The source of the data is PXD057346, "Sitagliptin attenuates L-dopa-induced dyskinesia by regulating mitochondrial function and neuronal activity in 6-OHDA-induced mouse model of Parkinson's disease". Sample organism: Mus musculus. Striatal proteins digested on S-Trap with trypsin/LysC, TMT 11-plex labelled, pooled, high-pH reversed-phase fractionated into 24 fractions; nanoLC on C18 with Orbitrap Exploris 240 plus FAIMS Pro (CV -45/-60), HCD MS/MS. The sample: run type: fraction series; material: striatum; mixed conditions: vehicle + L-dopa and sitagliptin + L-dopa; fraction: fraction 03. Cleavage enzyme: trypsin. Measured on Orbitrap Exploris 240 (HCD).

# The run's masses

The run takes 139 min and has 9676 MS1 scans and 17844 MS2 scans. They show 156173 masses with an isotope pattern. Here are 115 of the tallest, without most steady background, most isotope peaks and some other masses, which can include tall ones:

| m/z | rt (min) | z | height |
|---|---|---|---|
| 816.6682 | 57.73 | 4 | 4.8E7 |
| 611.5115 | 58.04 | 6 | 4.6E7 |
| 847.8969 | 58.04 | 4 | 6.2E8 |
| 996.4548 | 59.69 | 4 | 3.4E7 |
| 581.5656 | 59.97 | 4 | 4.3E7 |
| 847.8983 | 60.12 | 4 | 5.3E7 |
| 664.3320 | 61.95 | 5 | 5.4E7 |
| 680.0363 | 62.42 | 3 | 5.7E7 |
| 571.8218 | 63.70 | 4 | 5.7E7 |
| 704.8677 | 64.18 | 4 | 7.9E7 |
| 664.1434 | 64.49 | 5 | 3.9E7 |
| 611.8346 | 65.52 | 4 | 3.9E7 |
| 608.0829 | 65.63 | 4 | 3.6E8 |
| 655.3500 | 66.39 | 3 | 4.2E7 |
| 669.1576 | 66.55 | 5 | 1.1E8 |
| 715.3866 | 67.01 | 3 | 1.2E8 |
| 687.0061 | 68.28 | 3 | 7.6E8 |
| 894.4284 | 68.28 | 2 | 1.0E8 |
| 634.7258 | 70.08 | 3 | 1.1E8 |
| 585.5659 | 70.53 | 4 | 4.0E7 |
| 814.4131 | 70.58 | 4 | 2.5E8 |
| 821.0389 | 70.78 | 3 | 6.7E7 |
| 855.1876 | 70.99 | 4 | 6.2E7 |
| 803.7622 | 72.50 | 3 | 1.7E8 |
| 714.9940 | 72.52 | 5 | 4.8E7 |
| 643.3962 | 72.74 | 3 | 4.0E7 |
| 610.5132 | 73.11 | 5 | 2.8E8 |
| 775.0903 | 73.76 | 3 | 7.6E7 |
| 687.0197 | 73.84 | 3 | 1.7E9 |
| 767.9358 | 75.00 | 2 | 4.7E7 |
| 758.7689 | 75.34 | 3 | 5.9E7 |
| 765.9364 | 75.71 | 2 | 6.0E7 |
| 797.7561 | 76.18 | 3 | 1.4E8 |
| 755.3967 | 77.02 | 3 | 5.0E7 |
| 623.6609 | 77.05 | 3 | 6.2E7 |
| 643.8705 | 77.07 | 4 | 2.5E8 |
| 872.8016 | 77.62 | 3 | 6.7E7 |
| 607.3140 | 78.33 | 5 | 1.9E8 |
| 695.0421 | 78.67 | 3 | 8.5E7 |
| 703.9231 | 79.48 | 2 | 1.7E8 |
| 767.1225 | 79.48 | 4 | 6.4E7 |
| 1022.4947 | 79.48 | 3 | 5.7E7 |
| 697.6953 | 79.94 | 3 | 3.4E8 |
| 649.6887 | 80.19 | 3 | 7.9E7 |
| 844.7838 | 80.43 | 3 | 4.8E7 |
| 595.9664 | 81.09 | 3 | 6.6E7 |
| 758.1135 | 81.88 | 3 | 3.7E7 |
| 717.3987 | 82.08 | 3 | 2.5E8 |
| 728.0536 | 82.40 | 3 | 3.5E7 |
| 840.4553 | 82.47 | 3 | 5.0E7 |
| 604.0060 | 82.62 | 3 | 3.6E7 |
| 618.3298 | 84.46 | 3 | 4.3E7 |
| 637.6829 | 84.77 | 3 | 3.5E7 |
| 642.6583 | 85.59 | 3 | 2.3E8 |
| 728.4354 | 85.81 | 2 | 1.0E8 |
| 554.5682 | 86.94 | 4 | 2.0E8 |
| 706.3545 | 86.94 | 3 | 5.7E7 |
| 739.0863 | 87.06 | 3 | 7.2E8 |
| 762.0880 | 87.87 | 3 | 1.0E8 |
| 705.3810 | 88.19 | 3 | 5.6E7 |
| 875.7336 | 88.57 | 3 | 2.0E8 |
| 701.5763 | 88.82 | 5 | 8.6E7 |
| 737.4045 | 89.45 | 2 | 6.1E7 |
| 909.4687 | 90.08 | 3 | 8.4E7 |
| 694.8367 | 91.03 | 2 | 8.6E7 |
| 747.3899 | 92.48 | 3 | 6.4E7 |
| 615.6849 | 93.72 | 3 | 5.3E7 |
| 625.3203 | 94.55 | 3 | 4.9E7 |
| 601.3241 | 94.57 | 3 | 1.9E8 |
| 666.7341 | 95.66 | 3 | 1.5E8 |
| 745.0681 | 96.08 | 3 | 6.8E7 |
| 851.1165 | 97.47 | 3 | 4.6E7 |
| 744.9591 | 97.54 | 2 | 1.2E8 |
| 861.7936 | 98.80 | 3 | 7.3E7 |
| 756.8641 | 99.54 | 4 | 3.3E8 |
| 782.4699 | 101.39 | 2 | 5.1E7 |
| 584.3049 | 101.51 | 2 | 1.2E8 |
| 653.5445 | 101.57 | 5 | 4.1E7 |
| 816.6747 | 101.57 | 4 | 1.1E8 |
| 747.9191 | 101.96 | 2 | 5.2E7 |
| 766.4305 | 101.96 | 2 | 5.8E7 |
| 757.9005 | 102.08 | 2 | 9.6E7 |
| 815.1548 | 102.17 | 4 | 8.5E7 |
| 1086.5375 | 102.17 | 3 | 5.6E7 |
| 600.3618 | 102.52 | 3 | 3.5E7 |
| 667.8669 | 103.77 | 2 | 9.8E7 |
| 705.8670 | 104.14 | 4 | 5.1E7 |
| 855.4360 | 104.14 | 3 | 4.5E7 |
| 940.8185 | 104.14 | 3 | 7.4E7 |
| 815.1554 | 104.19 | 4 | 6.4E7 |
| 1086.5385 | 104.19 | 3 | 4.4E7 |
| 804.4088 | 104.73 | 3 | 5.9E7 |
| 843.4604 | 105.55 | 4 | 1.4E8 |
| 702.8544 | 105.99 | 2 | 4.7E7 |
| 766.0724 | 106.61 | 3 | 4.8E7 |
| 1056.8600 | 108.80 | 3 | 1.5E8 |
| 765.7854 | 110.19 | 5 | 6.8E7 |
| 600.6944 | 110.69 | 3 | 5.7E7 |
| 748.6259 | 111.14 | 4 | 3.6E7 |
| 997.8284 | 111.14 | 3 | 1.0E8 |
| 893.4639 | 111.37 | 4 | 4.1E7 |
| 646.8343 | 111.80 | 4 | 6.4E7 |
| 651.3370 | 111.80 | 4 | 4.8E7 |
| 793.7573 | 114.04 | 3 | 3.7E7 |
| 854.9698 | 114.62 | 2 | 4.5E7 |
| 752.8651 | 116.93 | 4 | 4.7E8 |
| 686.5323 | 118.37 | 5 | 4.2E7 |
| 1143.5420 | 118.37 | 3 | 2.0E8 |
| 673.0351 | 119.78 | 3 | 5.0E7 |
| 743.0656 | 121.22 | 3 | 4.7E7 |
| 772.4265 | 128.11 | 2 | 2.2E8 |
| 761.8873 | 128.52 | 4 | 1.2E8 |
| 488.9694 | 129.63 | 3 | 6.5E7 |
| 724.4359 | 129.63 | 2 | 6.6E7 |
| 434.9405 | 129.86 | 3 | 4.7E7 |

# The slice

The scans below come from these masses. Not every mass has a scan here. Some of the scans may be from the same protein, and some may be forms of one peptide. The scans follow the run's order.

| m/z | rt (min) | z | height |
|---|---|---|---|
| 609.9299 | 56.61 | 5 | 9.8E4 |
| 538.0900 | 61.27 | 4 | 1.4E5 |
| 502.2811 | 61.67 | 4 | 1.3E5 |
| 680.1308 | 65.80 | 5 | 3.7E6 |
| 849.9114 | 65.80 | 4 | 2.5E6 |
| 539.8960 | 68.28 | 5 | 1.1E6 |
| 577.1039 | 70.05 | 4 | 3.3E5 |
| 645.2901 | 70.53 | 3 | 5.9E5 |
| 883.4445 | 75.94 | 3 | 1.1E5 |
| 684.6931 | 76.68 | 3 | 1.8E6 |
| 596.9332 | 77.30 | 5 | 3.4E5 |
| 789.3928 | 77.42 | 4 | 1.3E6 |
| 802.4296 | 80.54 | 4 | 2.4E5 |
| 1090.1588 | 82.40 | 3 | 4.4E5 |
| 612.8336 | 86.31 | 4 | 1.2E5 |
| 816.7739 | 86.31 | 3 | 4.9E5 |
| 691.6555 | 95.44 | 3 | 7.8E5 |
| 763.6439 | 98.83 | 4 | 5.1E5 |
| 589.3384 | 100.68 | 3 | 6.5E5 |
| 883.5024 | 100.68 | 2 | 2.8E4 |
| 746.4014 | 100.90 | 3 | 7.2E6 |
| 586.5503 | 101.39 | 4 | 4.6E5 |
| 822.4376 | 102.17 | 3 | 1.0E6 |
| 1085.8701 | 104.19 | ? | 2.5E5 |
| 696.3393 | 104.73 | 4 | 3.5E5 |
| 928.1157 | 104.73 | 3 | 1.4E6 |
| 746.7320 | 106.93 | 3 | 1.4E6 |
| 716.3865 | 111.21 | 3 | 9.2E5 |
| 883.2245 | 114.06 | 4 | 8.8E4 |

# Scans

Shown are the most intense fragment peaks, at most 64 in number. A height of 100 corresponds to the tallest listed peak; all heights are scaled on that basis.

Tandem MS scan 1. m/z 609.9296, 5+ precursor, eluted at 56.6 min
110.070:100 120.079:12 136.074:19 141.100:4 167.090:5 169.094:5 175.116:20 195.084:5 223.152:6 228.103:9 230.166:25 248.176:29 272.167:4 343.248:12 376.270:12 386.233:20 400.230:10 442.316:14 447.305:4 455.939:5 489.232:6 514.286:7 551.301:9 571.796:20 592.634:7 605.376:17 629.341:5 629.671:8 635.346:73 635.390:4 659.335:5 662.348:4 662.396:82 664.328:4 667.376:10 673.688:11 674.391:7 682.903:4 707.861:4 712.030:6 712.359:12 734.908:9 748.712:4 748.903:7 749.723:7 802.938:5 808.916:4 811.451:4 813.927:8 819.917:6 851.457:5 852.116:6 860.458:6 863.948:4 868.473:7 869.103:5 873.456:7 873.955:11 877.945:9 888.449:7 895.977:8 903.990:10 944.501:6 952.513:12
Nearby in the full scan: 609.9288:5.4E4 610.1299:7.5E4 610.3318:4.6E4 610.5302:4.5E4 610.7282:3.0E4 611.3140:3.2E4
ID: [TMT6plex]-IVYGHLDDPANQEIERGK[TMT6plex]TYLR
Probability correct: 0.99
Assigned peaks:
ion	m/z
Imm-H	110.070
Imm-Y	136.074
PA-CO internal	141.100
GH-CO internal	167.090
PA internal	169.094
y1	175.116
GH internal	195.084
whole tag	230.166
b1	343.248
b5++	400.230
b2	442.316
b7++	514.286
b8++	571.796
b3	605.376
y14+++	635.346
b4	662.396
y15+++	673.688
y9-NH3++	674.391
y9++	682.903
y16+++	712.030
y16+++ isotope	712.359
y17+++	749.723
y11-NH3++	802.938
y11++	811.451
y12++	868.473
y13++	903.990
y14++	952.513

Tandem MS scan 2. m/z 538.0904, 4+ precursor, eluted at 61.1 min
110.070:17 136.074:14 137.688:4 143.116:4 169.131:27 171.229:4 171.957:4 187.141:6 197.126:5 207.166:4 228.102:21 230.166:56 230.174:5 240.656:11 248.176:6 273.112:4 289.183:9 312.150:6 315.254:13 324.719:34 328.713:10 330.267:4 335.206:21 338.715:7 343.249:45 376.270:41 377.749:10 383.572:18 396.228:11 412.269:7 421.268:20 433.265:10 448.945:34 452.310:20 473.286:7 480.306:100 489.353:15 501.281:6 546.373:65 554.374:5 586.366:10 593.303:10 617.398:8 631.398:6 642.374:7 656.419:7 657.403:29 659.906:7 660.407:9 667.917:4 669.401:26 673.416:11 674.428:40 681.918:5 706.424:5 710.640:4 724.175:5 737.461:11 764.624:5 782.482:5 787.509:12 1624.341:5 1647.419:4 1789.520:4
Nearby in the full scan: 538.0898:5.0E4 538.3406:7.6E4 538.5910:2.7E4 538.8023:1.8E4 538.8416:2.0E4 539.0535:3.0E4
ID: [TMT6plex]-IHPVDK[TMT6plex]LTIQGLK[TMT6plex]
Probability correct: 0.99
Assigned peaks:
ion	m/z
Imm-H	110.070
PV-CO internal	169.131
PV internal	197.126
whole tag	230.166
b2++	240.656
b3++	289.183
PVD internal	312.150
a1	315.254
b4++	338.715
b1	343.249
y1	376.270
b6+++	383.572
b5++	396.228
b7+++	421.268
a2	452.310
DK[TMT6plex] internal	473.286
b2	480.306
y2	489.353
y3	546.373
DK[TMT6plex]L internal	586.366
b7++	631.398
y4-H2O	656.419
y4-NH3	657.403
PVDK[TMT6plex] internal	669.401
y4	674.428
b8++	681.918
y9++	737.461
PVDK[TMT6plex]L internal	782.482
y5	787.509

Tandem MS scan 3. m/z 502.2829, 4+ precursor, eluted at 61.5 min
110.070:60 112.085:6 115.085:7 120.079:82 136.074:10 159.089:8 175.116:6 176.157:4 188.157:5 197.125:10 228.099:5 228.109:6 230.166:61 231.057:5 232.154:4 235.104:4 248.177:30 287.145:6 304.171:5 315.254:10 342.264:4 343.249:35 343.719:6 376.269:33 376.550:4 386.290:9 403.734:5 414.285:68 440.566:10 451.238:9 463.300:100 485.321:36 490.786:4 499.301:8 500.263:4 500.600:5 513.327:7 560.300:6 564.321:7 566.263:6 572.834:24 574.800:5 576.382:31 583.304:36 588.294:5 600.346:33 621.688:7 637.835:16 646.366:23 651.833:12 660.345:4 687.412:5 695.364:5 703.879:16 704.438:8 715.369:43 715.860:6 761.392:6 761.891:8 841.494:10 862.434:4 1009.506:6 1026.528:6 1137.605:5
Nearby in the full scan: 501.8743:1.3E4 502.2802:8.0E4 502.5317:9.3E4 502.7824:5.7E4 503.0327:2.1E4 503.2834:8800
ID: [TMT6plex]-LAAN[Deamidated]DFFRHQLSK[TMT6plex]
Probability correct: 0.90
Assigned peaks:
ion	m/z
Imm-H	110.070
Imm-R-NH3	112.085
Imm-F	120.079
whole tag	230.166
N[Deamidated]D internal	231.057
y2++	232.154
FR internal	304.171
a1	315.254
b1	343.249
y4-H2O++	343.719
y1	376.269
a2	386.290
b2	414.285
FFR internal	451.238
y2	463.300
b3	485.321
y6-NH3++	490.786
y6++	499.301
y7-NH3++	564.321
DFFR internal	566.263
y7++	572.834
y3	576.382
b8++	583.304
FFRH internal	588.294
b4	600.346
y8++	646.366
b9++	651.833
y4-NH3	687.412
y9-NH3++	695.364
y9++	703.879
y4	704.438
b5	715.369
b10++	715.860
y10++	761.392
y10++ isotope	761.891
y5	841.494
b6	862.434
b7	1009.506

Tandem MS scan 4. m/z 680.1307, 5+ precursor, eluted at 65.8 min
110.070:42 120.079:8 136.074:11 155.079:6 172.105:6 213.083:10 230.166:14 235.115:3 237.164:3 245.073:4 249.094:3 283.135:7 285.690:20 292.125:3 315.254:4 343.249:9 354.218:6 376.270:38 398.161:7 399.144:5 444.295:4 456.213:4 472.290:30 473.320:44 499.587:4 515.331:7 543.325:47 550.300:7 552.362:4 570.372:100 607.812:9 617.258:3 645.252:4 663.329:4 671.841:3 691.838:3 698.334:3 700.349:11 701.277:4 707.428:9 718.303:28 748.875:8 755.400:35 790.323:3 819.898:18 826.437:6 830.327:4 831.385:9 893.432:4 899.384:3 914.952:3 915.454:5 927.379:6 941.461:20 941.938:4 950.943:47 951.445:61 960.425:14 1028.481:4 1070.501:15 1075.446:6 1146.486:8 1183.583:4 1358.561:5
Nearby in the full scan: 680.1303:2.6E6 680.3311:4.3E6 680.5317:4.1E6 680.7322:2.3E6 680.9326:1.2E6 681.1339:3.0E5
ID: [TMT6plex]-LEAPDADELPRSDFDPGQDTYQHPPK[TMT6plex]
Probability correct: 0.99
Assigned peaks:
ion	m/z
Imm-H	110.070
Imm-F	120.079
Imm-Y	136.074
PG internal	155.079
PD internal	213.083
whole tag	230.166
HP internal	235.115
y2++	237.164
DE internal	245.073
PGQ internal	283.135
y3++	285.690
YQ internal	292.125
a1	315.254
b1	343.249
y4++	354.218
y1	376.270
DPGQ internal	398.161
PDAD internal	399.144
a2	444.295
PRSD internal	456.213
b2	472.290
y2	473.320
y11+++	499.587
a3	515.331
b3	543.325
y7++	550.300
y3-H2O	552.362
y3	570.372
y8++	607.812
y9-NH3++	663.329
y9++	671.841
y10-NH3++	691.838
y10++	700.349
y4	707.428
PRSDFD internal	718.303
y11++	748.875
b5	755.400
b13++	819.898
b6	826.437
b14++	893.432
b7	941.461
b15-H2O++	941.938
b15++	950.943
b15++ isotope	951.445
b8	1070.501
b9	1183.583

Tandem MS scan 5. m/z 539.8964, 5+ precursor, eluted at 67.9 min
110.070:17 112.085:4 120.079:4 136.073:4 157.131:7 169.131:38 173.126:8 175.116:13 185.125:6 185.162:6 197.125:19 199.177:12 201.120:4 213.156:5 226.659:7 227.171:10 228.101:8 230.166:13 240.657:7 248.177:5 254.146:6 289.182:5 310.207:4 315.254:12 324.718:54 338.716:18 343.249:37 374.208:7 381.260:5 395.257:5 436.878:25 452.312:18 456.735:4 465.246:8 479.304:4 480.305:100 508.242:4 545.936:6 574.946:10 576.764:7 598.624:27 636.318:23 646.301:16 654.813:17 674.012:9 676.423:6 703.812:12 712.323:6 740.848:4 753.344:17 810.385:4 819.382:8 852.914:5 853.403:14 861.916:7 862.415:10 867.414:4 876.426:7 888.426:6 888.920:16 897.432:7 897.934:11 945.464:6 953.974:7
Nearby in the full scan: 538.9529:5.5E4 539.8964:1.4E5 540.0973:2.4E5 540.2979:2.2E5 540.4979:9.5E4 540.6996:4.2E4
ID: [TMT6plex]-LHPVILASIVDSYERRNEGAAR
Probability correct: 0.99
Assigned peaks:
ion	m/z
Imm-H	110.070
Imm-R-NH3	112.085
Imm-Y	136.073
LA-CO internal	157.131
PV-CO internal	169.131
SI-CO internal	173.126
y1	175.116
LA internal	185.125
VI-CO internal	185.162
PV internal	197.125
IL-CO internal	199.177
SI internal	201.120
VI internal	213.156
IL internal	227.171
whole tag	230.166
b2++	240.657
b3++	289.182
PVI internal	310.207
a1	315.254
b4++	338.716
b1	343.249
y4	374.208
b5++	395.257
y11+++	436.878
a2	452.312
y8-NH3++	456.735
y8++	465.246
b2	480.305
y13+++	508.242
y14+++	545.936
y15+++	574.946
y16+++	598.624
y17+++	636.318
y11-NH3++	646.301
y11++	654.813
y18+++	674.012
b4	676.423
y12-NH3++	703.812
y12++	712.323
y13-NH3++	753.344
y15-H2O++	852.914
y15-NH3++	853.403
y15++	861.916
y15++ isotope	862.415
y16-H2O++	888.426
y16-NH3++	888.920
y16++	897.432
y16++ isotope	897.934
y17-NH3++	945.464
y17++	953.974

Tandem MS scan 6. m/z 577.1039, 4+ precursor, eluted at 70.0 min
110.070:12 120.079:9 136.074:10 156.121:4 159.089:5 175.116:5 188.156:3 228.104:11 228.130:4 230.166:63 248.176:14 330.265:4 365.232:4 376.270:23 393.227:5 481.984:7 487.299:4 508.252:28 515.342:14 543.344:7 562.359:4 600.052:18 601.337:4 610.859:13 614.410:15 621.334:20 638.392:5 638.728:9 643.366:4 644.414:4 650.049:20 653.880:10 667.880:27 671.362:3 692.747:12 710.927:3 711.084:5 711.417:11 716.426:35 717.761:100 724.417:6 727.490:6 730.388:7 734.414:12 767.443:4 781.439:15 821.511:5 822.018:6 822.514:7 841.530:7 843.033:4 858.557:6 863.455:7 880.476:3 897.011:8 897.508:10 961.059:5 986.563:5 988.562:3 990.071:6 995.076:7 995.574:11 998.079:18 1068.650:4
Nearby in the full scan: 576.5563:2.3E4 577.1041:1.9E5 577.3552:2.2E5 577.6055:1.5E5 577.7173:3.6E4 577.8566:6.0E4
ID: [TMT6plex]-YDLLEK[TMT6plex]NINIVRK[TMT6plex]
Probability correct: 0.99
Assigned peaks:
ion	m/z
Imm-Y	136.074
whole tag	230.166
a1	365.232
y1	376.270
b1	393.227
b2	508.252
y2-NH3	515.342
y7++	543.344
y10+++	562.359
y11+++	600.052
EK[TMT6plex]N internal	601.337
b6++	610.859
y3-NH3	614.410
b3	621.334
y12+++	638.392
y12+++ isotope	638.728
b7++	667.880
b8++	724.417
y4-NH3	727.490
b4	734.414
b9++	781.439
y5-NH3	841.530
y10++	843.033
y5	858.557
b5	863.455
y7-NH3	1068.650

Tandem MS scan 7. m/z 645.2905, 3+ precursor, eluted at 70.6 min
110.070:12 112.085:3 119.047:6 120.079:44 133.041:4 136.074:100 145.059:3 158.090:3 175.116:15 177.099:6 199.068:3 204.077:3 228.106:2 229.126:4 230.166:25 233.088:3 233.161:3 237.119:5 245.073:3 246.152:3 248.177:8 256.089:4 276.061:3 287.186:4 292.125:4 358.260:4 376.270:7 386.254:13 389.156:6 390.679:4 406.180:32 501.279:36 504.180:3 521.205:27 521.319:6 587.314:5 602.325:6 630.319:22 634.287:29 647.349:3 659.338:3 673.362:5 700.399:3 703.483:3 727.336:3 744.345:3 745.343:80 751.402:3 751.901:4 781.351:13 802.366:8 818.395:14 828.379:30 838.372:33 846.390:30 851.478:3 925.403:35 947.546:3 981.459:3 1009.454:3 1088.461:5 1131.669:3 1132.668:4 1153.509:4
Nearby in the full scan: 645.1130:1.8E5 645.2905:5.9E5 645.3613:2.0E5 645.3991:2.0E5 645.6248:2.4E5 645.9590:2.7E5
ID: [TMT6plex]-GVN[Deamidated]EDTYSGFLDC[Carbamidomethyl]AR
Probability correct: 0.99
Assigned peaks:
ion	m/z
Imm-R-NH3	112.085
Imm-F	120.079
Imm-C(cam)	133.041
Imm-Y	136.074
SG internal	145.059
y1-NH3	158.090
y1	175.116
y2-NH3	229.126
whole tag	230.166
N[Deamidated]E internal	245.073
y2	246.152
DC[Carbamidomethyl] internal	276.061
b1	287.186
SGF internal	292.125
a2	358.260
b2	386.254
y3-NH3	389.156
y3	406.180
b3	501.279
y4-NH3	504.180
y4	521.205
a4	602.325
b4	630.319
y5	634.287
b5-H2O	727.336
b5	745.343
y6	781.351
a6	818.395
b6-H2O	828.379
y7	838.372
b6	846.390
y8	925.403
a7	981.459
b7	1009.454
y9	1088.461
b9	1153.509

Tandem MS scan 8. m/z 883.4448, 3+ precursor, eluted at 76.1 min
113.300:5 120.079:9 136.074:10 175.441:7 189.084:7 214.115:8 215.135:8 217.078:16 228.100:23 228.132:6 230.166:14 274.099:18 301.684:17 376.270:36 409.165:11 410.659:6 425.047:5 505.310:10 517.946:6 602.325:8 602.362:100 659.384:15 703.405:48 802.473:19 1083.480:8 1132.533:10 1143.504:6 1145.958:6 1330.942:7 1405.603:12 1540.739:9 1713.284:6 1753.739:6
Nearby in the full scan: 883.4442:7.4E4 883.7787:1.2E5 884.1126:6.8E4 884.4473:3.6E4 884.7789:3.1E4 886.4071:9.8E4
ID: SEGYFGM[Oxidation]YRGAAVNLTLVTPEK[TMT6plex]
Probability correct: 0.90
Assigned peaks:
ion	m/z
Imm-F	120.079
Imm-Y	136.074
a2	189.084
VN internal	214.115
LT internal	215.135
b2	217.078
NL internal	228.132
whole tag	230.166
b3	274.099
y3++	301.684
y1	376.270
y2	505.310
y3	602.362
y4	703.405
y5	802.473
b13	1405.603

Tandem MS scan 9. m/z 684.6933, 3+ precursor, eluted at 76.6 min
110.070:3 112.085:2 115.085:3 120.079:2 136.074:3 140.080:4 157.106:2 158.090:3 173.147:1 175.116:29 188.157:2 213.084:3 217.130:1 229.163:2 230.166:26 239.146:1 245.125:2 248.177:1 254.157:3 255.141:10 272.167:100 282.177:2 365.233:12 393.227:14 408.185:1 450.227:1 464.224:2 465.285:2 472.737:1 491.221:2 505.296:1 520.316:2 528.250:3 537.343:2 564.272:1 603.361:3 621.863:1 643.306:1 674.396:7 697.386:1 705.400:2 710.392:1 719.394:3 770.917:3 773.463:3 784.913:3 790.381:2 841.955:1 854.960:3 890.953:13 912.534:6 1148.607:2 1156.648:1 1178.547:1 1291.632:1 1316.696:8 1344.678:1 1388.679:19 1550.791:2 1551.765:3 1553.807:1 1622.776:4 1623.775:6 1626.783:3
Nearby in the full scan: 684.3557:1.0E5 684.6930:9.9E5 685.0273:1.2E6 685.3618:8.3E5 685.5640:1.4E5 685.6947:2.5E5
ID: [TMT6plex]-YPLAVRPFYTMPDPR
Probability correct: 0.99
Assigned peaks:
ion	m/z
Imm-R-NH3	112.085
Imm-F	120.079
Imm-Y	136.074
y1-H2O	157.106
y1-NH3	158.090
y1	175.116
PD internal	213.084
PF-CO internal	217.130
whole tag	230.166
PF internal	245.125
y2-H2O	254.157
y2-NH3	255.141
y2	272.167
PLA internal	282.177
a1	365.233
b1	393.227
PFY internal	408.185
b6++	465.285
b7-NH3++	505.296
PLAVR internal	537.343
b3	603.361
b4	674.396
b10-H2O++	710.392
b10++	719.394
b5	773.463
b11++	784.913
b13++	890.953
b6-NH3	912.534
b8-NH3	1156.648

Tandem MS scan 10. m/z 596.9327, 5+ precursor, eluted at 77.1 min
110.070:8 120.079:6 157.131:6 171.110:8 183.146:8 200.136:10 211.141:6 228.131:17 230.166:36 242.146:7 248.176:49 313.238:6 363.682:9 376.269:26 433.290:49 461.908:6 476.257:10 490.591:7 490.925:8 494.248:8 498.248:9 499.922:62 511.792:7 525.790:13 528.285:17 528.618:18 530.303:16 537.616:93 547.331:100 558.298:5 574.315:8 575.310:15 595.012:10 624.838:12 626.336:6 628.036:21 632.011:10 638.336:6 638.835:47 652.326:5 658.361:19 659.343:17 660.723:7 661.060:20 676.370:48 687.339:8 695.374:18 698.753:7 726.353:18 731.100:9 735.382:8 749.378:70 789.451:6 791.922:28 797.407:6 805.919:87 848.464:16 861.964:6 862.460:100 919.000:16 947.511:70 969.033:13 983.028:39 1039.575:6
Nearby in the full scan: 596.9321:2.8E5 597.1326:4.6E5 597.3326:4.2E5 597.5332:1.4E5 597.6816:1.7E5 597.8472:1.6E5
ID: [TMT6plex]-FRGHLDNISNNLLIGAINIENGK[TMT6plex]
Probability correct: 0.99
Assigned peaks:
ion	m/z
Imm-H	110.070
Imm-F	120.079
IG internal	171.110
NI-CO internal	200.136
NI internal	228.131
whole tag	230.166
IGA internal	242.146
y1	376.269
y2	433.290
b10+++	461.908
b11+++	499.922
y3-NH3	530.303
b12+++	537.616
y3	547.331
b13+++	575.310
b9-H2O++	626.336
b15+++	632.011
y4-H2O	658.361
y4-NH3	659.343
y4	676.370
b11++	749.378
y5	789.451
b12-NH3++	797.407
b12++	805.919
b13++	862.460
b14++	919.000
b15++	947.511
b16++	983.028
b17++	1039.575

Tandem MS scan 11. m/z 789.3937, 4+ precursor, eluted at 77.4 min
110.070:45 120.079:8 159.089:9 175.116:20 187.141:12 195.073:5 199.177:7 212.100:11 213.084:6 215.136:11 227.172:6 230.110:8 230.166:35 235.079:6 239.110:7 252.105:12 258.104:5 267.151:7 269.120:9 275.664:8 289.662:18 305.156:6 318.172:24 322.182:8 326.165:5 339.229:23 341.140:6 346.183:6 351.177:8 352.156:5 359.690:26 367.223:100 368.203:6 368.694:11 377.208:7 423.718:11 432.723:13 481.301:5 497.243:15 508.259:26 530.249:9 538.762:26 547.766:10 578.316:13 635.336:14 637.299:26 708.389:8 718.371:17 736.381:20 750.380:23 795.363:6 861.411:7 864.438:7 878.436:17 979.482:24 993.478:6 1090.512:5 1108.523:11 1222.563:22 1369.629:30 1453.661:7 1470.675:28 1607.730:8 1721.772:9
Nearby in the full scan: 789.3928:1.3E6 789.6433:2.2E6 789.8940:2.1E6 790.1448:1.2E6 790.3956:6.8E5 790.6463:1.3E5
ID: [TMT6plex]-HPNGTQETILLNHTFNETQIEWFR
Probability correct: 0.99
Assigned peaks:
ion	m/z
Imm-H	110.070
Imm-F	120.079
Imm-W	159.089
y1	175.116
TI-CO internal	187.141
IL-CO internal	199.177
PN internal	212.100
TI internal	215.136
IL internal	227.172
TQ internal	230.110
whole tag	230.166
HT internal	239.110
NH internal	252.105
QE internal	258.104
PNG internal	269.120
b3++	289.662
y2-NH3	305.156
b4++	318.172
y2	322.182
a1	339.229
b5-H2O++	359.690
b1	367.223
b5++	368.694
b6-H2O++	423.718
b6++	432.723
b7++	497.243
y3	508.259
b8-H2O++	538.762
b8++	547.766
b3	578.316
b4	635.336
y4	637.299
b11-H2O++	708.389
b5-H2O	718.371
b5	736.381
y5	750.380
y12-H2O++	795.363
y6-NH3	861.411
b6	864.438
y6	878.436
y7	979.482
b7	993.478
y8-H2O	1090.512
y8	1108.523
y9	1222.563
y10	1369.629
y11-NH3	1453.661
y11	1470.675
y12	1607.730
y13	1721.772

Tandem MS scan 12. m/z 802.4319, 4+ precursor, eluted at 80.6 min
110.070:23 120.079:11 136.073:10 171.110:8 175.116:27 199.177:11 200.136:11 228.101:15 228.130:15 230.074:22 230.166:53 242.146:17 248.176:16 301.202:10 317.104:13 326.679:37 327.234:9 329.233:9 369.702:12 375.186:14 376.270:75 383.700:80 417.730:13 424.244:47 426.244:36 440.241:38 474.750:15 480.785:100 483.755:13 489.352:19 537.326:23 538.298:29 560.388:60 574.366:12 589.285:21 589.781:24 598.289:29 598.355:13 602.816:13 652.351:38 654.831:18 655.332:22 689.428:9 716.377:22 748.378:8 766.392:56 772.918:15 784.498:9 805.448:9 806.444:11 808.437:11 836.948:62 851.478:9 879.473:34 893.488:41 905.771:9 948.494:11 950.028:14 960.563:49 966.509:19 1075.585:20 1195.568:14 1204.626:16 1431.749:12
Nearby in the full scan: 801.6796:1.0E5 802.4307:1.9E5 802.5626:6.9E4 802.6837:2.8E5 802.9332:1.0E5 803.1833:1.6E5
ID: [TMT6plex]-GHLDNISNN[Deamidated]LLIGAINIEN[Deamidated]GK[TMT6plex]ANSVR
Probability correct: 0.60
Close rivals: [TMT6plex]-GHLDNISN[Deamidated]NLLIGAINIEN[Deamidated]GK[TMT6plex]ANSVR (prob. 0.40)
Assigned peaks for the first candidate:
ion	m/z
Imm-H	110.070
IG internal	171.110
y1	175.116
NI-CO internal	200.136
NI internal	228.130
DN internal	230.074
whole tag	230.166
IGA internal	242.146
SNN[Deamidated] internal	317.104
b4++	326.679
b5-NH3++	375.186
b5++	383.700
b2	424.244
b6++	440.241
b7-H2O++	474.750
y7++	480.785
b7++	483.755
b3	537.326
y8++	538.298
b9-H2O++	589.285
b9-NH3++	589.781
b9++	598.289
y9++	602.816
b4	652.351
b10++	654.831
b10++ isotope	655.332
y11++	716.377
b5-H2O	748.378
b5	766.392
y12++	772.918
y13++	808.437
y14++	836.948
a6	851.478
b6	879.473
y15++	893.488
b7-H2O	948.494
y16++	950.028
y7	960.563
b7	966.509
y8	1075.585
b9	1195.568
y9	1204.626
y11	1431.749

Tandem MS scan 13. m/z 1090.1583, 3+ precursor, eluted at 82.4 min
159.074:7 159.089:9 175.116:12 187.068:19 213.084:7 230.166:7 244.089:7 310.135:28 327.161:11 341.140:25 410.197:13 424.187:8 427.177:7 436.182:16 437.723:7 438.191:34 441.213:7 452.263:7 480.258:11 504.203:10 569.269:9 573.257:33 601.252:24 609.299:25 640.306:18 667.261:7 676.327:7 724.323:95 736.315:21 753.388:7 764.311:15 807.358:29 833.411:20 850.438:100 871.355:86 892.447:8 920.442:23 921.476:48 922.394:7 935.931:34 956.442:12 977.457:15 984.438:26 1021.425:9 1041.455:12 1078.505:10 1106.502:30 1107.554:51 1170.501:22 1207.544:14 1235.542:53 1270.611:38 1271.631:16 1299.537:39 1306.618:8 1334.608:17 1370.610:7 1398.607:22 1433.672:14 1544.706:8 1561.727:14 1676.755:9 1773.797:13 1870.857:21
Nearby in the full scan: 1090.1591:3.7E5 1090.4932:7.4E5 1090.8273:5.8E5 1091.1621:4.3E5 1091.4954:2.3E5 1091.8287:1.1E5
ID: [TMT6plex]-SYEDM[Oxidation]IGEEVPPDQYYWAPLAQHER
Probability correct: 0.99
Assigned peaks:
ion	m/z
GE-CO internal	159.074
Imm-W	159.089
y1	175.116
GE internal	187.068
PD internal	213.084
whole tag	230.166
DQ internal	244.089
PPD internal	310.135
PDQ internal	341.140
y3-NH3	424.187
PPDQ internal	438.191
y3	441.213
a2	452.263
b2	480.258
PDQY internal	504.203
y4	569.269
PPDQY internal	601.252
b3	609.299
y5	640.306
PDQYY internal	667.261
PLAQHE internal	676.327
b4	724.323
y6	753.388
PPDQYY internal	764.311
b5-CH4SO	807.358
y7-NH3	833.411
y7	850.438
b5	871.355
b6-CH4SO	920.442
y8	921.476
y15++	935.931
a6	956.442
b7-CH4SO	977.457
b6	984.438
b7	1041.455
b8-CH4SO	1106.502
y9	1107.554
b8	1170.501
b9-CH4SO	1235.542
y10	1270.611
b9	1299.537
b10-CH4SO	1334.608
a10	1370.610
b10	1398.607
y11	1433.672
y12-NH3	1544.706
y12	1561.727
y13	1676.755
y14	1773.797
y15	1870.857

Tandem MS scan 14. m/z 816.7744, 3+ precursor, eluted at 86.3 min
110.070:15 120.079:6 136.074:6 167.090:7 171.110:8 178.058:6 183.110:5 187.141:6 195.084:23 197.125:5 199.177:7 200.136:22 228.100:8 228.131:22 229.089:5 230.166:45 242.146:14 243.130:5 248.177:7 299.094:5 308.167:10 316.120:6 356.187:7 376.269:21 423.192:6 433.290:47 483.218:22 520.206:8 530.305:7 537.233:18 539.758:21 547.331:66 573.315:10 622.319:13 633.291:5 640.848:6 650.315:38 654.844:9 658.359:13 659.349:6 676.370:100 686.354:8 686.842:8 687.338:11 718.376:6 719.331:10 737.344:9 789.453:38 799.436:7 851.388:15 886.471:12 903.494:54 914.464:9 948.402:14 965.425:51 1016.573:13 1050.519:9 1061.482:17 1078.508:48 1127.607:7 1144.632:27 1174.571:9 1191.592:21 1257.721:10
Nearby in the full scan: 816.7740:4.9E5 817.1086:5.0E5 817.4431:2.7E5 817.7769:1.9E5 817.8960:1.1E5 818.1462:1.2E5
Compared with scan 10, this peptide measures about 532.33 Da lighter. Recurring here: that scan's y1, y2, y3, y4 and y5. Moved by the same mass, divided by the ion's charge: that scan's b11++ to 483.218 (b9++ here), b12++ to 539.758 (b10++ here).
ID: GHLDNISNNLLIGAINIENGK[TMT6plex]
Probability correct: 0.99
Assigned peaks:
ion	m/z
Imm-H	110.070
a2	167.090
IG internal	171.110
b2	195.084
NI-CO internal	200.136
NI internal	228.131
NN internal	229.089
whole tag	230.166
IGA internal	242.146
IE internal	243.130
b3	308.167
SNN internal	316.120
GAIN internal	356.187
y1	376.269
b4	423.192
y2	433.290
b9++	483.218
b5-NH3	520.206
y3-NH3	530.305
b5	537.233
b10++	539.758
y3	547.331
a6	622.319
b6-NH3	633.291
b6	650.315
y4-H2O	658.359
y4-NH3	659.349
y4	676.370
b7-H2O	719.331
b7	737.344
y5	789.453
b8	851.388
y6-NH3	886.471
y6	903.494
b9-NH3	948.402
b9	965.425
y7	1016.573
a10	1050.519
b10-NH3	1061.482
b10	1078.508
y9-NH3	1127.607
y9	1144.632
b11-NH3	1174.571
b11	1191.592
y10	1257.721

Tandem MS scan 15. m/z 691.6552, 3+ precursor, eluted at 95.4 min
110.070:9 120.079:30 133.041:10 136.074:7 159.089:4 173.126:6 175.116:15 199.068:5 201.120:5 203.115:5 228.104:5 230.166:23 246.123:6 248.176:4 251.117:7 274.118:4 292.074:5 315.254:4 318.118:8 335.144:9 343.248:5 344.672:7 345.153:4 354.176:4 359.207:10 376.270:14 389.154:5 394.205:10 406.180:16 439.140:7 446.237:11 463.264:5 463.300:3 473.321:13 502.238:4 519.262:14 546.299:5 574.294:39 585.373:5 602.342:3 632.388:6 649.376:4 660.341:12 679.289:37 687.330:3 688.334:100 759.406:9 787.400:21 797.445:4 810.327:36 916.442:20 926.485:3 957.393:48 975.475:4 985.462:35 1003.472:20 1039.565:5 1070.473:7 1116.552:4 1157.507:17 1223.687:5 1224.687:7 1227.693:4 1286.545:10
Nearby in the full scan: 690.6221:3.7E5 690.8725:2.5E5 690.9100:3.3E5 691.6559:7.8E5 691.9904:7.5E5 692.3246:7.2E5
ID: [TMT6plex]-ESQNVESIFMC[Carbamidomethyl]LAC[Carbamidomethyl]R
Probability correct: 0.99
Assigned peaks:
ion	m/z
Imm-F	120.079
Imm-C(cam)	133.041
SI-CO internal	173.126
y1	175.116
SI internal	201.120
whole tag	230.166
C[Carbamidomethyl]L-CO internal	246.123
C[Carbamidomethyl]L internal	274.118
MC[Carbamidomethyl] internal	292.074
y2-NH3	318.118
y2	335.144
C[Carbamidomethyl]LA internal	345.153
b1	359.207
y3-NH3	389.154
y3	406.180
FMC[Carbamidomethyl] internal	439.140
b2	446.237
y4-NH3	502.238
y4	519.262
a3	546.299
b3	574.294
a4	660.341
y5	679.289
b4	688.334
a5	759.406
b5	787.400
y6	810.327
b6	916.442
y7	957.393
a7	975.475
b7-H2O	985.462
b7	1003.472
y8	1070.473
b8	1116.552
y9	1157.507
y10	1286.545

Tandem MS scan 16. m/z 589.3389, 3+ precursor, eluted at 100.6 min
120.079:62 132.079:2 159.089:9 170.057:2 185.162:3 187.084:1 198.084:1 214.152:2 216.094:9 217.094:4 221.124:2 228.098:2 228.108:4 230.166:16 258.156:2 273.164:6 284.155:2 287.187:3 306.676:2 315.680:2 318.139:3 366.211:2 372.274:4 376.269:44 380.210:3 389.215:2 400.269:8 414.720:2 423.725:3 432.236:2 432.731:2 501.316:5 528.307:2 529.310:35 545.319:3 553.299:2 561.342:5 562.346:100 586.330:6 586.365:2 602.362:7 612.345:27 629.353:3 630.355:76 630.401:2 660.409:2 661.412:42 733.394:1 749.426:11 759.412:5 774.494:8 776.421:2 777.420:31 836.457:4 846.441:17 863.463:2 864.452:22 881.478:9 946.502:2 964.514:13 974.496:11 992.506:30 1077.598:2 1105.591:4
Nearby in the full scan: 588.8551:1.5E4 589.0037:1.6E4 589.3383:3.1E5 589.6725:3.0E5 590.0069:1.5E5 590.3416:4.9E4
ID: [TMT6plex]-GLETFSQLVWK[TMT6plex]
Probability correct: 0.99
Assigned peaks:
ion	m/z
Imm-F	120.079
Imm-W	159.089
SQ-H2O internal	198.084
SQ internal	216.094
whole tag	230.166
y2-NH3++	273.164
b1	287.187
a2	372.274
y1	376.269
b2	400.269
a3	501.316
b3	529.310
y2-NH3	545.319
y2	562.346
a4	602.362
b4-H2O	612.345
b4	630.355
y3	661.412
a5	749.426
b5-H2O	759.412
y4	774.494
b5	777.420
a6	836.457
b6-H2O	846.441
b6	864.452
a7	964.514
b7-H2O	974.496
b7	992.506
a8	1077.598
b8	1105.591

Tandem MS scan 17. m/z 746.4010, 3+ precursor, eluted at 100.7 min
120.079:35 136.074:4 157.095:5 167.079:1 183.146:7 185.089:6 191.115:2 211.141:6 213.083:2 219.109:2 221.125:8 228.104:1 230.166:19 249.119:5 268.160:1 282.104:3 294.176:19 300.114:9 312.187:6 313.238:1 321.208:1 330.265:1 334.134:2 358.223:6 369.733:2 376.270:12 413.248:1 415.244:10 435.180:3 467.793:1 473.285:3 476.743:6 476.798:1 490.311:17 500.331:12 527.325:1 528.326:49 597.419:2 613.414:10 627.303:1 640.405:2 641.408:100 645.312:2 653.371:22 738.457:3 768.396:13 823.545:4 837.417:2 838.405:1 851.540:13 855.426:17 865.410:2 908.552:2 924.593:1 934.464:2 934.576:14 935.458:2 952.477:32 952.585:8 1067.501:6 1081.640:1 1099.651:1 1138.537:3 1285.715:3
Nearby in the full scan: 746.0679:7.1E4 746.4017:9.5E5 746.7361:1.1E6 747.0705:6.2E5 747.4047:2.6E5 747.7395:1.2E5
ID: [TMT6plex]-QGLLPLTFADPSDYNK[TMT6plex]
Probability correct: 0.99
Assigned peaks:
ion	m/z
Imm-F	120.079
Imm-Y	136.074
PS-CO internal	157.095
PS-H2O internal	167.079
LP-CO internal	183.146
PS internal	185.089
FA-CO internal	191.115
LP internal	211.141
DP internal	213.083
FA internal	219.109
TF-CO internal	221.125
whole tag	230.166
TF internal	249.119
DPS-H2O internal	282.104
PLT-H2O internal	294.176
DPS internal	300.114
PLT internal	312.187
FAD internal	334.134
b1	358.223
y1	376.270
b2	415.244
TFAD internal	435.180
y2-NH3	473.285
y6++	476.743
y2	490.311
a3	500.331
b3	528.326
a4	613.414
b4	641.408
PLTFAD internal	645.312
y3	653.371
b5	738.457
y4	768.396
a6	823.545
y5-H2O	837.417
y5-NH3	838.405
b6	851.540
y5	855.426
a7	924.593
y6-H2O	934.464
b7-H2O	934.576
y6-NH3	935.458
y6	952.477
b7	952.585
y7	1067.501
b8-H2O	1081.640
b8	1099.651
y8	1138.537
b10	1285.715

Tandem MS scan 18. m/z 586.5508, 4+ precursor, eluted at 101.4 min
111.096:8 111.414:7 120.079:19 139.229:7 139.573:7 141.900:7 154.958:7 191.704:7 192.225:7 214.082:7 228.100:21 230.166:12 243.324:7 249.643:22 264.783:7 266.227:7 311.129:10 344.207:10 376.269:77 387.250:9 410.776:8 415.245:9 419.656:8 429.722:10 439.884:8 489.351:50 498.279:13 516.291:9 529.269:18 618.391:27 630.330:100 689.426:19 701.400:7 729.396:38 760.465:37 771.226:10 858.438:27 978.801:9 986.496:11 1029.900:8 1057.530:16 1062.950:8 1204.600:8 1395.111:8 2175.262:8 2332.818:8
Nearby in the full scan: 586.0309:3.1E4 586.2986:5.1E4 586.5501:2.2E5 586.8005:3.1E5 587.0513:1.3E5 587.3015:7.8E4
ID: [TMT6plex]-NATNVEQAFM[Oxidation]TMAAEIK[TMT6plex]
Probability correct: 0.50
Close rivals: [TMT6plex]-NATNVEQAFMTM[Oxidation]AAEIK[TMT6plex] (prob. 0.45)
Assigned peaks for the first candidate:
ion	m/z
Imm-F	120.079
whole tag	230.166
b1	344.207
y1	376.269
a2	387.250
b2	415.245
y2	489.351
b3-H2O	498.279
b3	516.291
y3	618.391
b4	630.330
y4	689.426
a5	701.400
b5	729.396
y5	760.465
b6	858.438
b7	986.496
b8	1057.530
b9	1204.600

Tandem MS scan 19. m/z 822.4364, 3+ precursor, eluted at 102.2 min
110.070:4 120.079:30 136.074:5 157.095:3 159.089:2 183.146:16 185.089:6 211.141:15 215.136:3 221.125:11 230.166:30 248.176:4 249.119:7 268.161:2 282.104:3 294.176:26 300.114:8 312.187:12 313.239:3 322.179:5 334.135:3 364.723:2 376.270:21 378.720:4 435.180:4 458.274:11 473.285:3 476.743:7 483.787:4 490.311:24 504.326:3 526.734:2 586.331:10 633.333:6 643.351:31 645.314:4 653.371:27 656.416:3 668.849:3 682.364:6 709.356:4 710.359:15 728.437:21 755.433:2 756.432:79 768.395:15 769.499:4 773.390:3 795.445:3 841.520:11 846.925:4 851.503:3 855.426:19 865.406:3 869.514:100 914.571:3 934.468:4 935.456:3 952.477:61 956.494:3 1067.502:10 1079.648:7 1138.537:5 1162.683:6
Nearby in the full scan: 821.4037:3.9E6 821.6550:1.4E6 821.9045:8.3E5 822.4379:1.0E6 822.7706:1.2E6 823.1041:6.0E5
Compared with scan 17, the neutral mass is about 228.11 Da heavier. Recurring here: that scan's y2, y3, y4, y5, y6, y6++, y7 and y8. Moved by the same mass: scan 17's b1 to 586.331 (b2 here), b2 to 643.351 (b3 here), b3 to 756.432 (b4 here), b4 to 869.514 (b5 here), b6 to 1079.648 (b7 here).
ID: [TMT6plex]-K[Succinyl]QGLLPLTFADPSDYNK[TMT6plex]
Probability correct: 0.90
Assigned peaks:
ion	m/z
Imm-F	120.079
Imm-Y	136.074
PS-CO internal	157.095
LP-CO internal	183.146
PS internal	185.089
LP internal	211.141
LT internal	215.136
TF-CO internal	221.125
whole tag	230.166
TF internal	249.119
DPS-H2O internal	282.104
PLT-H2O internal	294.176
DPS internal	300.114
PLT internal	312.187
b3++	322.179
FAD internal	334.135
y1	376.270
b4++	378.720
TFAD internal	435.180
b1	458.274
y2-NH3	473.285
y6++	476.743
b6++	483.787
y2	490.311
b2	586.331
b3	643.351
PLTFAD internal	645.314
y3	653.371
a4	728.437
b4	756.432
y4	768.395
a5	841.520
y13-NH3++	846.925
b5-H2O	851.503
y5	855.426
b5	869.514
y6-H2O	934.468
y6-NH3	935.456
y6	952.477
y7	1067.502
b7	1079.648
y8	1138.537
b8-H2O	1162.683

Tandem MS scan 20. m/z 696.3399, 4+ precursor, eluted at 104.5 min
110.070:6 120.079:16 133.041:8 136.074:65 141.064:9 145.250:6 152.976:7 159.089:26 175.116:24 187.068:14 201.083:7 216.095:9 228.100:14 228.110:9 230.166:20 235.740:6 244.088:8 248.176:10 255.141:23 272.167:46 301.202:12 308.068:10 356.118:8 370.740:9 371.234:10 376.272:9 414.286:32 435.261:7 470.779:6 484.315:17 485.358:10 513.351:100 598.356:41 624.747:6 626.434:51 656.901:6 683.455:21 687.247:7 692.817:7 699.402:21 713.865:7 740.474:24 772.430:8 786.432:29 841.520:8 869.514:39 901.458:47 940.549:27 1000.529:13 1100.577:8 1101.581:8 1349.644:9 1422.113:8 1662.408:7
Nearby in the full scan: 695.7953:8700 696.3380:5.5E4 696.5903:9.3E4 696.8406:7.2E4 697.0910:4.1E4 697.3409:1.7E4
ID: [TMT6plex]-ALVIGGEAC[Carbamidomethyl]M[Oxidation]WGEYVDSTNLVPR
Probability correct: 0.99
Assigned peaks:
ion	m/z
Imm-C(cam)	133.041
Imm-Y	136.074
Imm-W	159.089
y1	175.116
GE internal	187.068
EA internal	201.083
TN internal	216.095
whole tag	230.166
GGE internal	244.088
y2-NH3	255.141
y2	272.167
b1	301.202
C[Carbamidomethyl]M[Oxidation] internal	308.068
y3	371.234
b2	414.286
y4	484.315
a3	485.358
b3	513.351
y5	598.356
b4	626.434
b5	683.455
y6	699.402
b6	740.474
y7	786.432
a7	841.520
b7	869.514
y8	901.458
b8	940.549
y9	1000.529
b9	1100.577
b9 isotope	1101.581
y12	1349.644

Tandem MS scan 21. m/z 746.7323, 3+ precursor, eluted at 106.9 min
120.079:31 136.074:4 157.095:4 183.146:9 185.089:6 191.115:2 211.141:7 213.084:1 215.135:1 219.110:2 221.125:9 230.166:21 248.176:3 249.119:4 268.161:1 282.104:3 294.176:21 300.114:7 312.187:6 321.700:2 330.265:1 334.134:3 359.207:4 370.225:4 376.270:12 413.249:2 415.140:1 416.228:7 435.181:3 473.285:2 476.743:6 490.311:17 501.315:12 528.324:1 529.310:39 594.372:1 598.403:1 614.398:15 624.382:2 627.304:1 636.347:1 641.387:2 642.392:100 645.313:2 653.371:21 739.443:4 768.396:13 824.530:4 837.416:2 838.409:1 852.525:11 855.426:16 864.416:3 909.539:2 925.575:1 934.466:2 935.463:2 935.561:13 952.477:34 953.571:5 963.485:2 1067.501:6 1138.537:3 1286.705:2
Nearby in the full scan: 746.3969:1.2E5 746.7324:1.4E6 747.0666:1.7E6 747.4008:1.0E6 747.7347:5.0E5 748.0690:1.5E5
Compared with scan 17, this peptide measures about 0.99 Da heavier. The peaks in common include scan 17's y2, y3, y4, y5, y6, y6++, y7 and y8. Shifted by that mass: scan 17's b1 to 359.207, b2 to 416.228, b3 to 529.310, b4 to 642.392, b5 to 739.443.
ID: [TMT6plex]-Q[Deamidated]GLLPLTFADPSDYNK[TMT6plex]
Probability correct: 0.99
Assigned peaks:
ion	m/z
Imm-F	120.079
Imm-Y	136.074
PS-CO internal	157.095
LP-CO internal	183.146
PS internal	185.089
FA-CO internal	191.115
LP internal	211.141
DP internal	213.084
LT internal	215.135
FA internal	219.110
TF-CO internal	221.125
whole tag	230.166
TF internal	249.119
DPS-H2O internal	282.104
PLT-H2O internal	294.176
DPS internal	300.114
PLT internal	312.187
FAD internal	334.134
b1	359.207
y1	376.270
DPSD internal	415.140
b2	416.228
TFAD internal	435.181
y2-NH3	473.285
y6++	476.743
y2	490.311
a3	501.315
b3	529.310
a4	614.398
b4-H2O	624.382
y3-NH3	636.347
b4	642.392
PLTFAD internal	645.313
y3	653.371
b5	739.443
y4	768.396
a6	824.530
y5-H2O	837.416
b6	852.525
y5	855.426
a7	925.575
y6-H2O	934.466
y6-H2O isotope	935.463
b7-H2O	935.561
y6	952.477
b7	953.571
y7	1067.501
y8	1138.537
b10	1286.705

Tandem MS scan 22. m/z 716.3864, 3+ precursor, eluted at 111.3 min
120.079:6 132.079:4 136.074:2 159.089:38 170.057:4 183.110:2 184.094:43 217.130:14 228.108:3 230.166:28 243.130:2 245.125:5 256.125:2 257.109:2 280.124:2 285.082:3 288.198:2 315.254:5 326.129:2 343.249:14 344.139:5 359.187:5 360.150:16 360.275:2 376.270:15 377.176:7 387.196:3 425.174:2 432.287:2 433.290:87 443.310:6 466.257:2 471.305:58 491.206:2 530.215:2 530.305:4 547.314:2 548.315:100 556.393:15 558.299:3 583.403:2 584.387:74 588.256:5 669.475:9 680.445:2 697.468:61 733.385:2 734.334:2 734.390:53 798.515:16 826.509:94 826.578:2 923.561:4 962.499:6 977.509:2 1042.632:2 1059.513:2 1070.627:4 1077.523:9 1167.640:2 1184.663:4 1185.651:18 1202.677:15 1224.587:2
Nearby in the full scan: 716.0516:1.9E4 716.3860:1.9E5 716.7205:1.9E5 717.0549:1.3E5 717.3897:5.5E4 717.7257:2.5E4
ID: [TMT6plex]-LQLLEPFDK[Succinyl]WDGK[TMT6plex]
Probability correct: 0.90
Assigned peaks:
ion	m/z
Imm-F	120.079
Imm-W	159.089
PF-CO internal	217.130
whole tag	230.166
LE internal	243.130
PF internal	245.125
a1	315.254
b1	343.249
DK[Succinyl] internal	344.139
y4-NH3++	359.187
PFD internal	360.150
y1	376.270
y2	433.290
a2	443.310
b2	471.305
FDK[Succinyl] internal	491.206
DK[Succinyl]W internal	530.215
y3-H2O	530.305
y3	548.315
a3	556.393
b3	584.387
PFDK[Succinyl] internal	588.256
a4	669.475
b4-NH3	680.445
b4	697.468
y4	734.390
a5	798.515
b5	826.509
b6	923.561
y5	962.499
a7	1042.632
y6-H2O	1059.513
b7	1070.627
y6	1077.523
b8-H2O	1167.640
b8	1185.651
y7	1224.587

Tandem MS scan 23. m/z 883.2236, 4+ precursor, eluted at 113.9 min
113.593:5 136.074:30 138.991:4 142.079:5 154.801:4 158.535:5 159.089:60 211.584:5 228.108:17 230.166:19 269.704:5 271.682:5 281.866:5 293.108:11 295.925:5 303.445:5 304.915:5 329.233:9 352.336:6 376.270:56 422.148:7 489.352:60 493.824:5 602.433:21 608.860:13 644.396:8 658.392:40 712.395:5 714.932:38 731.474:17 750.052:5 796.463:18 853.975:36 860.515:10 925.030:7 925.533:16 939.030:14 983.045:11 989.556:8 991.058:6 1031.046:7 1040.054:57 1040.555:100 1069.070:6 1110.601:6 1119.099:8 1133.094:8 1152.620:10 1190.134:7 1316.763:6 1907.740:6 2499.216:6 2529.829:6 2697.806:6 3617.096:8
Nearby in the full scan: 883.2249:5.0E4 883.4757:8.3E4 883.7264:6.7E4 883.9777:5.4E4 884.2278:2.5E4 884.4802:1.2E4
ID: [TMT6plex]-VVSTGK[TMT6plex]EGVIYN[Deamidated]GLSDWLYEEEILK[TMT6plex]
Probability correct: 0.98
Assigned peaks:
ion	m/z
Imm-Y	136.074
Imm-W	159.089
whole tag	230.166
YE internal	293.108
b1	329.233
y1	376.270
YEE internal	422.148
y2	489.352
y3	602.433
b8++	608.860
b9++	658.392
b10++	714.932
y4	731.474
b11++	796.463
b12++	853.975
y5	860.515
b14++	939.030
y6	989.556
b16-H2O++	1031.046
b16++	1040.054
b16++ isotope	1040.555
b17++	1133.094
y7	1152.620

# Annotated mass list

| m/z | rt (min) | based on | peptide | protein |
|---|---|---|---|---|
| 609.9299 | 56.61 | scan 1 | [TMT6plex]-IVYGHLDDPANQEIERGK[TMT6plex]TYLR | Aco2 |
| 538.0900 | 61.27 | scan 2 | [TMT6plex]-IHPVDK[TMT6plex]LTIQGLK[TMT6plex] | Aco2 |
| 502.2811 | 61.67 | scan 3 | [TMT6plex]-LAAN[Deamidated]DFFRHQLSK[TMT6plex] | Slc25a22 |
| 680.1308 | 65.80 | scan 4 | [TMT6plex]-LEAPDADELPRSDFDPGQDTYQHPPK[TMT6plex] | Aco2 |
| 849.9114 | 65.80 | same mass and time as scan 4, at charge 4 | [TMT6plex]-LEAPDADELPRSDFDPGQDTYQHPPK[TMT6plex] | Aco2 |
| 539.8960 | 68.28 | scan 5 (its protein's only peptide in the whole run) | [TMT6plex]-LHPVILASIVDSYERRNEGAAR | Eif3f (rests on one peptide) |
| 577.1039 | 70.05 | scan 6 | [TMT6plex]-YDLLEK[TMT6plex]NINIVRK[TMT6plex] | Aco2 |
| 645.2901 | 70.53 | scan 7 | [TMT6plex]-GVN[Deamidated]EDTYSGFLDC[Carbamidomethyl]AR | Slc25a22 |
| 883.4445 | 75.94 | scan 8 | SEGYFGM[Oxidation]YRGAAVNLTLVTPEK[TMT6plex] | Slc25a22 |
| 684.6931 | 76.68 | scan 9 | [TMT6plex]-YPLAVRPFYTMPDPR | Dars1 |
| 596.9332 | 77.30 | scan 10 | [TMT6plex]-FRGHLDNISNNLLIGAINIENGK[TMT6plex] | Aco2 |
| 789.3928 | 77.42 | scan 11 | [TMT6plex]-HPNGTQETILLNHTFNETQIEWFR | Aco2 |
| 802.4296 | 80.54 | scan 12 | [TMT6plex]-GHLDNISNN[Deamidated]LLIGAINIEN[Deamidated]GK[TMT6plex]ANSVR (site uncertain) | Aco2 |
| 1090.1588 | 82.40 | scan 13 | [TMT6plex]-SYEDM[Oxidation]IGEEVPPDQYYWAPLAQHER | Ctnnd1 |
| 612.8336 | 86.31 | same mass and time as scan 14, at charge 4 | GHLDNISNNLLIGAINIENGK[TMT6plex] | Aco2 |
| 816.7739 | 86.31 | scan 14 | GHLDNISNNLLIGAINIENGK[TMT6plex] | Aco2 |
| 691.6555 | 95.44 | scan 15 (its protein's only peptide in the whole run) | [TMT6plex]-ESQNVESIFMC[Carbamidomethyl]LAC[Carbamidomethyl]R | Rab33a (rests on one peptide) |
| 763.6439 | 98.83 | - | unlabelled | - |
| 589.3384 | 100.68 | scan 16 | [TMT6plex]-GLETFSQLVWK[TMT6plex] | Hexa |
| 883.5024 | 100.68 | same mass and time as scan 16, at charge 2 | [TMT6plex]-GLETFSQLVWK[TMT6plex] | Hexa |
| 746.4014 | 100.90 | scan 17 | [TMT6plex]-QGLLPLTFADPSDYNK[TMT6plex] | Aco2 |
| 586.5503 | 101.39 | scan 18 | [TMT6plex]-NATNVEQAFM[Oxidation]TMAAEIK[TMT6plex] (site uncertain) | Rab1b |
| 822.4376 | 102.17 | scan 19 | [TMT6plex]-K[Succinyl]QGLLPLTFADPSDYNK[TMT6plex] | Aco2 |
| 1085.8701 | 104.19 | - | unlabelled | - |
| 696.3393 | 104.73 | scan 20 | [TMT6plex]-ALVIGGEAC[Carbamidomethyl]M[Oxidation]WGEYVDSTNLVPR | Hexa |
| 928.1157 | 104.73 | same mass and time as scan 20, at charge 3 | [TMT6plex]-ALVIGGEAC[Carbamidomethyl]M[Oxidation]WGEYVDSTNLVPR | Hexa |
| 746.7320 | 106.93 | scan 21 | [TMT6plex]-Q[Deamidated]GLLPLTFADPSDYNK[TMT6plex] | Aco2 |
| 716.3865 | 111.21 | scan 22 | [TMT6plex]-LQLLEPFDK[Succinyl]WDGK[TMT6plex] | Aco2 |
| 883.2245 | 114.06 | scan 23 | [TMT6plex]-VVSTGK[TMT6plex]EGVIYN[Deamidated]GLSDWLYEEEILK[TMT6plex] | Dpp6 |

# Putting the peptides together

- Scans 1, 2, 4, 6, 10, 11, 12, 14, 17, 19, 21 and 22: 11 peptides of Aconitate hydratase, mitochondrial (Aco2, Q99KI0). These scans cover residues 45-57, 69-90, 524-549, 565-577, 606-633, 701-730 and 744-767 of its 780 residues.
- Scans 3, 7 and 8: 3 peptides of Mitochondrial glutamate carrier 1 (Slc25a22, Q9D6M3). These scans cover residues 59-80, 84-96 and 259-273 of its 323 residues.
- Scans 16 and 20: 2 peptides of Beta-hexosaminidase subunit alpha (Hexa, P29416). These scans cover residues 138-148 and 449-471 of its 528 residues.